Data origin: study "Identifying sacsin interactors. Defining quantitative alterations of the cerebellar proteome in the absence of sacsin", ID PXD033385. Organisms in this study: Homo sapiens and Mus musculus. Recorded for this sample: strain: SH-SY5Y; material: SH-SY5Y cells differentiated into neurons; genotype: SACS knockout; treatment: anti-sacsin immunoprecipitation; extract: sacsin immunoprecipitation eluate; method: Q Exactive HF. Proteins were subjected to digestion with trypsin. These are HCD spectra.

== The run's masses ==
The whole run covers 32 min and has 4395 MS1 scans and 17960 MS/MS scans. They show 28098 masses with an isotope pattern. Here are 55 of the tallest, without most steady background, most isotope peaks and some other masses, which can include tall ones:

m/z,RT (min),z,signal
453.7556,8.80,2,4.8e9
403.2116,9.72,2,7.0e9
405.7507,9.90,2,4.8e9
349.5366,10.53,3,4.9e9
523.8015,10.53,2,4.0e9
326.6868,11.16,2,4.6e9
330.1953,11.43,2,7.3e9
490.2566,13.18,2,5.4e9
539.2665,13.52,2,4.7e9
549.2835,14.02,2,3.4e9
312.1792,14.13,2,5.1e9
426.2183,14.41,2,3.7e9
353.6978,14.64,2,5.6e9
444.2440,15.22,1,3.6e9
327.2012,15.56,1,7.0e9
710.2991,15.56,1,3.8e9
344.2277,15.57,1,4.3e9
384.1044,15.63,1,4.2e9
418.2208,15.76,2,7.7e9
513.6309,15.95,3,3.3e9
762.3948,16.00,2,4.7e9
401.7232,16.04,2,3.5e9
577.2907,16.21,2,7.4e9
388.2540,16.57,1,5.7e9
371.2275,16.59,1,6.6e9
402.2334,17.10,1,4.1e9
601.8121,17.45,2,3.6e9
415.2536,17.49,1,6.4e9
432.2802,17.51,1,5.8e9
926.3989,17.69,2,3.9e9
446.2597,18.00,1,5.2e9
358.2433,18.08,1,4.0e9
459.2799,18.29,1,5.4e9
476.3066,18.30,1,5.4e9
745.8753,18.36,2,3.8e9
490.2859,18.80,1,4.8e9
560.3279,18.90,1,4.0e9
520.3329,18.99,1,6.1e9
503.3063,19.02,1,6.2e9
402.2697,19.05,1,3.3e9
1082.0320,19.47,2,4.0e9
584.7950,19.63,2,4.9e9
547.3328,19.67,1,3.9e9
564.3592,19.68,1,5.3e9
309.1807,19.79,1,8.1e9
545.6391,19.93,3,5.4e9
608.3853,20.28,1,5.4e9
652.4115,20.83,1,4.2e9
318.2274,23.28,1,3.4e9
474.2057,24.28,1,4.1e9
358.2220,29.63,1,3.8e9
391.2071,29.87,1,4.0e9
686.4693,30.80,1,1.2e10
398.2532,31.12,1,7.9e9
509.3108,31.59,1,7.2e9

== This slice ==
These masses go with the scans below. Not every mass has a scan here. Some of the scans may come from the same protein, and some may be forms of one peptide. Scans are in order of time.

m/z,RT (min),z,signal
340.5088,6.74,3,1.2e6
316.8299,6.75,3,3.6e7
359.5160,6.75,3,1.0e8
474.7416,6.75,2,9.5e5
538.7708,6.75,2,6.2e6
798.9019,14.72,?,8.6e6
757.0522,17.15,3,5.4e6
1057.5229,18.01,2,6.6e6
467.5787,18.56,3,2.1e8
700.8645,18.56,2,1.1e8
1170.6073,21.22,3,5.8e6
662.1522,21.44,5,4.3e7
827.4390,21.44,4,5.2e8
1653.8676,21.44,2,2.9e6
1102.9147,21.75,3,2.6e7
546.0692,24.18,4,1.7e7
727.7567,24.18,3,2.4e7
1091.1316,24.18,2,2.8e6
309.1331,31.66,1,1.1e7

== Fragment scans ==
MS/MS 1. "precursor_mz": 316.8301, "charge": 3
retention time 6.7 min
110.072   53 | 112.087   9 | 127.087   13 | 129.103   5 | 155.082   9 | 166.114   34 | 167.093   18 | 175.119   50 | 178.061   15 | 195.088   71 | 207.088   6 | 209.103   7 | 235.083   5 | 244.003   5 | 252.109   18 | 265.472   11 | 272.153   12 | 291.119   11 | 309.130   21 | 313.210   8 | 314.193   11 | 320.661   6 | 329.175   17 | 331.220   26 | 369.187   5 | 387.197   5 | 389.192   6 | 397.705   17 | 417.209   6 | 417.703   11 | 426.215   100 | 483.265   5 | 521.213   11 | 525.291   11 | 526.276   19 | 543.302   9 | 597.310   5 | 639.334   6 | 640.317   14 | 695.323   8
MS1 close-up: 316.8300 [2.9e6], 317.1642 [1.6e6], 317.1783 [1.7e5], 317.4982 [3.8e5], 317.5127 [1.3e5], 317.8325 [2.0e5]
Fragment assignments: 175.119 is y1 +R; 331.220 is y2 +R; 166.114 is y2++; 543.302 is y4 +PD; 272.153 is y4++; 329.175 is y5++ +N; 397.705 is y6++ +H; 265.472 is y6+++; 426.215 is y7++ +G; 155.082 is b2 +PG; 313.210 is y2-H2O; 314.193 is y2-NH3; 525.291 is y4-H2O; 526.276 is y4-NH3; 639.334 is y5-H2O; 640.317 is y5-NH3; 320.661 is y5-NH3++; 389.192 is y6-NH3++; 417.209 is y7-H2O++; 417.703 is y7-NH3++; 127.087 is a2; 167.093 is int GH-CO; 195.088 is int GH; 252.109 is int HN; 309.130 is int GHN; 369.187 is int PDR; 110.072 is H immonium; 112.087 is R-NH3 immonium
Best match: PGHNPDRR
Match probability: 0.99
Also possible: none found
Source protein: Rho GTPase-activating protein 36 (ARHGAP36, Q6ZRI8)

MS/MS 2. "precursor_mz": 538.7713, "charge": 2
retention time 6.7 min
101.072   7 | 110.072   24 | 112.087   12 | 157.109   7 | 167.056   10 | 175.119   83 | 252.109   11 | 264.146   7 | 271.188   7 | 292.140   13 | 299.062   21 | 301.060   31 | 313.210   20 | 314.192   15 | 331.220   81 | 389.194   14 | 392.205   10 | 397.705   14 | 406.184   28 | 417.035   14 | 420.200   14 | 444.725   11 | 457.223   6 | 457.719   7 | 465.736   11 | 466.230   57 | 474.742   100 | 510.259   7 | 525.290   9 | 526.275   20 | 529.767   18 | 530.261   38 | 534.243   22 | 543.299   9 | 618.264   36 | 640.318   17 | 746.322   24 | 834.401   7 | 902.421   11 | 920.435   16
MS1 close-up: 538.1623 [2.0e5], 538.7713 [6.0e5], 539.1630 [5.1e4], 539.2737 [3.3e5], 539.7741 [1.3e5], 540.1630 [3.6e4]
Relative to scan 1, this peptide measures about 128.06 Da heavier. The two peak together, so the shorter may have broken off the longer in the ion source. Recurring here: scan 1's y1, y2, y4 and y6++.
Fragment assignments: 175.119 is y1 +R; 331.220 is y2 +R; 543.299 is y4 +PD; 397.705 is y6++ +HN; 474.742 is y8++ +PG; 510.259 is y9++ +A; 420.200 is b5; 534.243 is b6 +N; 746.322 is b8 +PD; 902.421 is b9 +R; 157.109 is y1-H2O; 313.210 is y2-H2O; 314.192 is y2-NH3; 525.290 is y4-H2O; 526.275 is y4-NH3; 640.318 is y5-NH3; 389.194 is y6-NH3++; 834.401 is y7-NH3; 465.736 is y8-H2O++; 466.230 is y8-NH3++; 101.072 is a2; 392.205 is a5; 529.767 is prec-H2O++; 530.261 is prec-NH3++; 252.109 is int HN; 292.140 is int PGH; 406.184 is int PGHN; 618.264 is int PGHNPD; 110.072 is H immonium; 112.087 is R-NH3 immonium
Best match: GAPGHNPDRR
Match probability: 0.99
Also possible: none found
Source protein: Rho GTPase-activating protein 36 (ARHGAP36, Q6ZRI8)

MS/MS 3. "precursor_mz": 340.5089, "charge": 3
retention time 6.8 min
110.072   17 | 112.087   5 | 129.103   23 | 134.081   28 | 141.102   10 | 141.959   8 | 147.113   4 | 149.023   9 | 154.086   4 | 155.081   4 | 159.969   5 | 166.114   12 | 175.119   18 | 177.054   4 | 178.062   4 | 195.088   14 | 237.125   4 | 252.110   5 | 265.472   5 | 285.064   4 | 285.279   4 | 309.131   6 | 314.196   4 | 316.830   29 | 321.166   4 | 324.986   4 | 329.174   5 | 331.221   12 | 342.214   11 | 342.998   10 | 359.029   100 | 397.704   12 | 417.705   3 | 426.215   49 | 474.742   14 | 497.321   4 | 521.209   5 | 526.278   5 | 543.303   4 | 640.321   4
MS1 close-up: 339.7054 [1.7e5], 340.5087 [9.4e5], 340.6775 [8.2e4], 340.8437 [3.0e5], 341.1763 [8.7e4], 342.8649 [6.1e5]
Against scan 2, this peptide measures about 57.02 Da lighter. The two peak together, so the shorter may have broken off the longer in the ion source. Recurring here: scan 2's y1, y2, y4, y6++ and y8++.
Fragment assignments: 175.119 is y1 +R; 331.221 is y2 +R; 166.114 is y2++; 543.303 is y4 +PD; 329.174 is y5++ +N; 397.704 is y6++ +H; 265.472 is y6+++; 426.215 is y7++ +G; 474.742 is y8++ +P; 316.830 is y8+++; 314.196 is y2-NH3; 526.278 is y4-NH3; 640.321 is y5-NH3; 417.705 is y7-NH3++; 141.102 is a2; 309.131 is int GHN; 110.072 is H immonium; 112.087 is R-NH3 immonium
Best match: APGHNPDRR
Match probability: 0.99
Also possible: none found
Source protein: Rho GTPase-activating protein 36 (ARHGAP36, Q6ZRI8)

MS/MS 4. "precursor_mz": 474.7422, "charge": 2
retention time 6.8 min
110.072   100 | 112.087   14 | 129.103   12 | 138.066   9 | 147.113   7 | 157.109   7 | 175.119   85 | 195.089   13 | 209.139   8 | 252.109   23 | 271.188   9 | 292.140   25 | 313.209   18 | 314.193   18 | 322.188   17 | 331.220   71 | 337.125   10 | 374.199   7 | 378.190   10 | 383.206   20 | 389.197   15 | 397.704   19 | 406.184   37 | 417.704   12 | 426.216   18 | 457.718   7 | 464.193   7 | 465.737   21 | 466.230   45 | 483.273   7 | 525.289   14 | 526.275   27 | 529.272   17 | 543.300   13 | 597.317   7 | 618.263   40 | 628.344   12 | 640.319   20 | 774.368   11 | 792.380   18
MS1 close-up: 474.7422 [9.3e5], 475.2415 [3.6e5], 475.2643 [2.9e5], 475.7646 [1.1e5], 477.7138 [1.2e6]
The same neutral mass as scan 1, in a different charge state and at about the same time. The peaks in common include that scan's y1, y2, y4, y6++ and y7++.
Fragment assignments: 175.119 is y1 +R; 331.220 is y2 +R; 543.300 is y4 +PD; 397.704 is y6++ +HN; 426.216 is y7++ +G; 292.140 is b3 +PGH; 406.184 is b4 +N; 618.263 is b6 +PD; 774.368 is b7 +R; 157.109 is y1-H2O; 313.209 is y2-H2O; 314.193 is y2-NH3; 525.289 is y4-H2O; 526.275 is y4-NH3; 640.319 is y5-NH3; 417.704 is y7-NH3++; 378.190 is a4; 465.737 is prec-H2O++; 466.230 is prec-NH3++; 195.089 is int GH; 252.109 is int HN; 110.072 is H immonium; 112.087 is R-NH3 immonium
Best match: PGHNPDRR
Match probability: 0.99
Also possible: none found
Source protein: Rho GTPase-activating protein 36 (ARHGAP36, Q6ZRI8)

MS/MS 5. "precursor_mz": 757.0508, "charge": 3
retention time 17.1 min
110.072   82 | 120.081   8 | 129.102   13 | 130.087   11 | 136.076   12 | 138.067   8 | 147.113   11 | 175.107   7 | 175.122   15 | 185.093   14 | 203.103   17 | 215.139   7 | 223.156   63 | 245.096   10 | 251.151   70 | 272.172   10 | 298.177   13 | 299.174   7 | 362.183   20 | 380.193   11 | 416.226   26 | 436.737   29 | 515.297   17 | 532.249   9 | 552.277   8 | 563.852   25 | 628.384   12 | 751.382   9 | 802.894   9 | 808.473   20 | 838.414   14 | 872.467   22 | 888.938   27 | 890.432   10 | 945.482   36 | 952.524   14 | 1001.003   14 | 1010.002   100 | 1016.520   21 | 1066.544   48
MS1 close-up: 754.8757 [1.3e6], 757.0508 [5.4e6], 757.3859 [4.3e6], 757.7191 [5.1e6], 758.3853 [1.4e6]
Fragment assignments: 175.122 is y1 +R; 1016.520 is y10; 802.894 is y15++; 838.414 is y16++ +A; 888.938 is y17++ +T; 945.482 is y18++ +L; 1010.002 is y19++ +E; 1066.544 is y20++ +L; 251.151 is b2 +HL; 380.193 is b3 +E; 1001.003 is y19-H2O++; 362.183 is b3-H2O; 223.156 is a2; 751.382 is prec-NH3+++; 215.139 is int LT; 110.072 is H immonium
Best match: HLELTATMQVEEATGQAAGRR
Match probability: 0.90
Also possible: none found
Source protein: Rho GTPase-activating protein 36 (ARHGAP36, Q6ZRI8)

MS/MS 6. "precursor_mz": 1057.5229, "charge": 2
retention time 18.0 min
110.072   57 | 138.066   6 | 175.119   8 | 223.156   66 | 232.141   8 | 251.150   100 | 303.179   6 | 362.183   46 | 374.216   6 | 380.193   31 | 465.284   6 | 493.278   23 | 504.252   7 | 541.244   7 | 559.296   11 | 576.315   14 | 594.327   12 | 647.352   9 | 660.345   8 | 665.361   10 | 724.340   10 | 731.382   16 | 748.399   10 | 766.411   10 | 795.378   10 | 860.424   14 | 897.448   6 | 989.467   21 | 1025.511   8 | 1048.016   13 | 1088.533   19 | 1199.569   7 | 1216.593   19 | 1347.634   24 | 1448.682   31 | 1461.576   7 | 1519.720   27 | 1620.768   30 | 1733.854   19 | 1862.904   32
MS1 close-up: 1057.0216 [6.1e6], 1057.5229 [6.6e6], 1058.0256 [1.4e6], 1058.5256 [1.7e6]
Fragment assignments: 175.119 is y1 +R; 232.141 is y2 +G; 303.179 is y3 +A; 374.216 is y4 +A; 559.296 is y6 +GQ; 660.345 is y7 +T; 731.382 is y8 +A; 860.424 is y9 +E; 989.467 is y10 +E; 1088.533 is y11 +V; 1216.593 is y12 +Q; 1347.634 is y13 +M; 1448.682 is y14 +T; 1519.720 is y15 +A; 1620.768 is y16 +T; 1733.854 is y17 +L; 1862.904 is y18 +E; 251.150 is b2 +HL; 380.193 is b3 +E; 493.278 is b4 +L; 594.327 is b5 +T; 665.361 is b6 +A; 766.411 is b7 +T; 897.448 is b8 +M; 1025.511 is b9 +Q; 1199.569 is y12-NH3; 362.183 is b3-H2O; 576.315 is b5-H2O; 647.352 is b6-H2O; 748.399 is b7-H2O; 223.156 is a2; 465.284 is a4; 1048.016 is prec-H2O++; 110.072 is H immonium
Best match: HLELTATMQVEEATGQAAGR as its M+1 isotope
Match probability: 0.99
Also possible: none found
Source protein: Rho GTPase-activating protein 36 (ARHGAP36, Q6ZRI8)

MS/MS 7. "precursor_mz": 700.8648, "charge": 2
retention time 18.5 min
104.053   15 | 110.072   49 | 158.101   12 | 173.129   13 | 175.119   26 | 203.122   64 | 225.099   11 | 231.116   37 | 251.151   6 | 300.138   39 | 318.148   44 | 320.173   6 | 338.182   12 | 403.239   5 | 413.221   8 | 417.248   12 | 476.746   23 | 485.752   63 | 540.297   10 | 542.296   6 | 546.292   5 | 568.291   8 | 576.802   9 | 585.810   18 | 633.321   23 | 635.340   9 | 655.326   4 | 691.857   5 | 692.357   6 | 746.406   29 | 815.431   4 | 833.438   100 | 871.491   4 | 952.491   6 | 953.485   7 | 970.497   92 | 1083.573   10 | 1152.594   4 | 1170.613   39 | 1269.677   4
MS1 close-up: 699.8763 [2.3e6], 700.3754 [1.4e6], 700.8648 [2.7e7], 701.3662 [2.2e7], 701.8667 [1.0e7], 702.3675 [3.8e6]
Fragment assignments: 175.119 is y1 +R; 417.248 is y3 +LE; 546.292 is y4 +E; 633.321 is y5 +S; 746.406 is y6 +L; 833.438 is y7 +S; 970.497 is y8 +H; 485.752 is y8++; 1083.573 is y9 +I; 542.296 is y9++; 1170.613 is y10 +S; 585.810 is y10++; 1269.677 is y11 +V; 635.340 is y11++; 231.116 is b2 +MV; 318.148 is b3 +S; 568.291 is b5 +IH; 655.326 is b6 +S; 815.431 is y7-H2O; 952.491 is y8-H2O; 476.746 is y8-H2O++; 1152.594 is y10-H2O; 576.802 is y10-H2O++; 300.138 is b3-H2O; 413.221 is b4-H2O; 203.122 is a2; 540.297 is a5; 691.857 is prec-H2O++; 692.357 is prec-NH3++; 225.099 is int HS; 251.151 is int IH; 320.173 is int SIH-H2O; 338.182 is int SIH; 104.053 is M immonium; 110.072 is H immonium
Best match: MVSIHSLSELER
Match probability: 0.99
Also possible: none found
Source protein: Rho GTPase-activating protein 36 (ARHGAP36, Q6ZRI8)

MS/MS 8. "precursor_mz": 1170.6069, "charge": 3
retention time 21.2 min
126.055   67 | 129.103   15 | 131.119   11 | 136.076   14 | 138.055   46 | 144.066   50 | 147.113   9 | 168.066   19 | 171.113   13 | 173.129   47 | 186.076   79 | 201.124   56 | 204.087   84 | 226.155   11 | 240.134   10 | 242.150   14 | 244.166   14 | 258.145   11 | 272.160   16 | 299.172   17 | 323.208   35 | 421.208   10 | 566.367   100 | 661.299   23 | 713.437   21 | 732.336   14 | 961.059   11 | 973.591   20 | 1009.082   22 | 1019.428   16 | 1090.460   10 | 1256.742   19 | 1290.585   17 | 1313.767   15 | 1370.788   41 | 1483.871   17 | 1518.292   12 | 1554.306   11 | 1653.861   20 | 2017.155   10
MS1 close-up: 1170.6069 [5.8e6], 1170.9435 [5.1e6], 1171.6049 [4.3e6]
Fragment assignments: 147.113 is y1 +K; 244.166 is y2 +P; 566.367 is y5 +PPK; 713.437 is y6 +F; 973.591 is y8 +FI; 1256.742 is y11 +PSV; 1313.767 is y12 +G; 1370.788 is y13 +G; 1483.871 is y14 +L; 2017.155 is y19; 1009.082 is y19++; 1518.292 is y28++; 201.124 is b2 +TV; 272.160 is b3 +A; 1290.585 is b12; 129.103 is y1-H2O; 226.155 is y2-H2O; 173.129 is a2; 138.055 is ox HexNAc fragment; 144.066 is ox HexNAc fragment; 168.066 is ox HexNAc-2H2O; 186.076 is ox HexNAc-H2O; 204.087 is ox HexNAc; 1653.861 is Y0++; 171.113 is int VA; 323.208 is int PPK; 421.208 is int PPPE; 661.299 is int PSTC[Carbamidomethyl]SK
Best match: TVAPSTC[Carbamidomethyl]SKPTC[Carbamidomethyl]PPPELLGGPSVFIFPPKPK and O-linked sugar of composition HexNAc1 (+203.079 Da), position not fixed by the fragments
Match probability: 0.90
Also possible: none found

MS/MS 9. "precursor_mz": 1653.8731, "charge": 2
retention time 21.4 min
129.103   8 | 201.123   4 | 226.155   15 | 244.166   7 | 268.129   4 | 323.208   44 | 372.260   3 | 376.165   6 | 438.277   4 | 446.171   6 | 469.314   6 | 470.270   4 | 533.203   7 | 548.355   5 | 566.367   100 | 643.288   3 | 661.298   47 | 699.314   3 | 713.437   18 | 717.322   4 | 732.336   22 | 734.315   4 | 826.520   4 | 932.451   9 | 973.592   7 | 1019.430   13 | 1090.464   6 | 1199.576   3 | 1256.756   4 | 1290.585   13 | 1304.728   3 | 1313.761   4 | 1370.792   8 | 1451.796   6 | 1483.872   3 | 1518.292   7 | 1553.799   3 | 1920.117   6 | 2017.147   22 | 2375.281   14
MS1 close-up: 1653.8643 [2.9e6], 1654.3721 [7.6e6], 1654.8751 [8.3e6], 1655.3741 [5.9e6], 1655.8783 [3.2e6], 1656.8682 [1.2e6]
Fragment assignments: 244.166 is y2 +PK; 372.260 is y3 +K; 469.314 is y4 +P; 566.367 is y5 +P; 713.437 is y6 +F; 826.520 is y7 +I; 973.592 is y8 +F; 1256.756 is y11 +PSV; 1313.761 is y12 +G; 1370.792 is y13 +G; 1483.872 is y14 +L; 1920.117 is y18; 2017.147 is y19 +P; 2375.281 is y22 +PTC[Carbamidomethyl]; 1518.292 is y28++; 1553.799 is y29++ +A; 201.123 is b2 +TV; 717.322 is b7; 932.451 is b9 +SK; 1290.585 is b12 +PTC[Carbamidomethyl]; 129.103 is y1-H2O; 226.155 is y2-H2O; 699.314 is b7-H2O; 323.208 is int PPK; 376.165 is int C[Carbamidomethyl]SK; 446.171 is int PSTC[Carbamidomethyl]; 533.203 is int PSTC[Carbamidomethyl]S; 661.298 is int PSTC[Carbamidomethyl]SK
Best match: TVAPSTC[Carbamidomethyl]SKPTC[Carbamidomethyl]PPPELLGGPSVFIFPPKPK
Match probability: 0.99
Also possible: none found

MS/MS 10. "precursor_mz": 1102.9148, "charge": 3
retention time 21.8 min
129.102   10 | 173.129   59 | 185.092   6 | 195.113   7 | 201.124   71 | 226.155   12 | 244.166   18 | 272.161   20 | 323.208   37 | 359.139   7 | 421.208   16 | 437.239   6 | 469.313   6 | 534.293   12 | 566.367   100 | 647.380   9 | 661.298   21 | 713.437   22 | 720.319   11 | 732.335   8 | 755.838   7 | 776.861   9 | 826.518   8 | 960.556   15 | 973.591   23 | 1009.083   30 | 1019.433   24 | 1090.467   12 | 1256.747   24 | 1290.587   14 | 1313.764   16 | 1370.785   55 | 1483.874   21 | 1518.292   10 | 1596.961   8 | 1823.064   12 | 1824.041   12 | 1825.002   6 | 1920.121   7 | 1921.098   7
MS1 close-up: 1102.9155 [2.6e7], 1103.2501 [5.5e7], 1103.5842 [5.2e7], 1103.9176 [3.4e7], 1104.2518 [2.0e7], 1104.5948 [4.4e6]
Same neutral mass as scan 9, at another charge and at about the same time. The peaks in common include that scan's y7, y8, y11, y12, y13, y14, y18 and y28++.
Fragment assignments: 244.166 is y2 +PK; 469.313 is y4 +PK; 566.367 is y5 +P; 713.437 is y6 +F; 826.518 is y7 +I; 973.591 is y8 +F; 1256.747 is y11 +PSV; 1313.764 is y12 +G; 1370.785 is y13 +G; 1483.874 is y14 +L; 1596.961 is y15 +L; 1823.064 is y17 +PE; 1920.121 is y18 +P; 960.556 is y18++; 1009.083 is y19++ +P; 1518.292 is y28++; 201.124 is b2 +TV; 272.161 is b3 +A; 1290.587 is b12; 129.102 is y1-H2O; 226.155 is y2-H2O; 173.129 is a2; 185.092 is int PS; 195.113 is int PP; 323.208 is int PPK; 359.139 is int PTC[Carbamidomethyl]; 421.208 is int PPPE; 437.239 is int PPEL; 534.293 is int PPPEL; 647.380 is int PPPELL; 661.298 is int PSTC[Carbamidomethyl]SK
Best match: TVAPSTC[Carbamidomethyl]SKPTC[Carbamidomethyl]PPPELLGGPSVFIFPPKPK
Match probability: 0.99
Also possible: none found

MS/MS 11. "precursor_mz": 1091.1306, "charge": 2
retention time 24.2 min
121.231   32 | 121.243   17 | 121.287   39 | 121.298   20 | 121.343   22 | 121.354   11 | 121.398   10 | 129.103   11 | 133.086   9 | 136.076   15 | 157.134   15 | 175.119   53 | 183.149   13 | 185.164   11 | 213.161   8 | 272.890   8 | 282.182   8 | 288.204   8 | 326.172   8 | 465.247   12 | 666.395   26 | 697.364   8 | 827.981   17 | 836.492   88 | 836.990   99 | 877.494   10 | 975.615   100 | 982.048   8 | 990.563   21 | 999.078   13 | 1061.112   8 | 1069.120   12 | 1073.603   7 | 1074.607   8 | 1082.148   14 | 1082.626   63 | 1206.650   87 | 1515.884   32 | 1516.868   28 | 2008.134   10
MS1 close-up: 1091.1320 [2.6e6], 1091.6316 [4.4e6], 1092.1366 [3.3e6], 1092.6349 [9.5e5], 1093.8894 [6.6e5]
Fragment assignments: 175.119 is y1 +R; 288.204 is y2 +L; 975.615 is y7; 1515.884 is y12; 836.492 is y13++ +R; 999.078 is y16++ +PID; 282.182 is b3 +ALP; 666.395 is b6 +IDR; 877.494 is b8 +PN; 1206.650 is b11 +TLD; 827.981 is y13-NH3++; 990.563 is y16-NH3++; 1073.603 is b10-H2O; 1074.607 is b10-NH3; 157.134 is a2; 1082.626 is prec-NH3++; 326.172 is int PID; 836.990 is y13++ isotope
Best match: ALPIDRPNTLDKWFLILR
Match probability: 0.90
Also possible: none found
Source protein: Rho GTPase-activating protein 36 (ARHGAP36, Q6ZRI8)

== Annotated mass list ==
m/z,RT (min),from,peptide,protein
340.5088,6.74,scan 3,APGHNPDRR,ARHGAP36
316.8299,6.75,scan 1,PGHNPDRR,ARHGAP36
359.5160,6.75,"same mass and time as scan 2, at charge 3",GAPGHNPDRR,ARHGAP36
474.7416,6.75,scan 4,PGHNPDRR,ARHGAP36
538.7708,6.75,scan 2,GAPGHNPDRR,ARHGAP36
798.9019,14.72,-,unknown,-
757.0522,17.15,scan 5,HLELTATMQVEEATGQAAGRR,ARHGAP36
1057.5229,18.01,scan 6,HLELTATMQVEEATGQAAGR as its M+1 isotope,ARHGAP36
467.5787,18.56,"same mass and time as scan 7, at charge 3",MVSIHSLSELER,ARHGAP36
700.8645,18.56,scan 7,MVSIHSLSELER,ARHGAP36
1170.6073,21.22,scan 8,"TVAPSTC[Carbamidomethyl]SKPTC[Carbamidomethyl]PPPELLGGPSVFIFPPKPK and O-linked sugar of composition HexNAc1 (+203.079 Da), position not fixed by the fragments",-
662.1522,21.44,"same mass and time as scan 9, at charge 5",TVAPSTC[Carbamidomethyl]SKPTC[Carbamidomethyl]PPPELLGGPSVFIFPPKPK,-
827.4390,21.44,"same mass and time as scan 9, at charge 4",TVAPSTC[Carbamidomethyl]SKPTC[Carbamidomethyl]PPPELLGGPSVFIFPPKPK,-
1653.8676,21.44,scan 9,TVAPSTC[Carbamidomethyl]SKPTC[Carbamidomethyl]PPPELLGGPSVFIFPPKPK,-
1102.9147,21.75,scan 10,TVAPSTC[Carbamidomethyl]SKPTC[Carbamidomethyl]PPPELLGGPSVFIFPPKPK,-
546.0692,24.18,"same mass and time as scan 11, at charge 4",ALPIDRPNTLDKWFLILR,ARHGAP36
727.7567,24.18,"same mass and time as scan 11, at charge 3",ALPIDRPNTLDKWFLILR,ARHGAP36
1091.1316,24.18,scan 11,ALPIDRPNTLDKWFLILR,ARHGAP36
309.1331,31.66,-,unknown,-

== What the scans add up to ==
- Scans 1, 2, 3, 4, 5, 6, 7 and 11: 7 peptides of Rho GTPase-activating protein 36 (ARHGAP36, Q6ZRI8). These scans cover residues 37-46, 49-60, 85-102 and 130-150 of its 547 residues.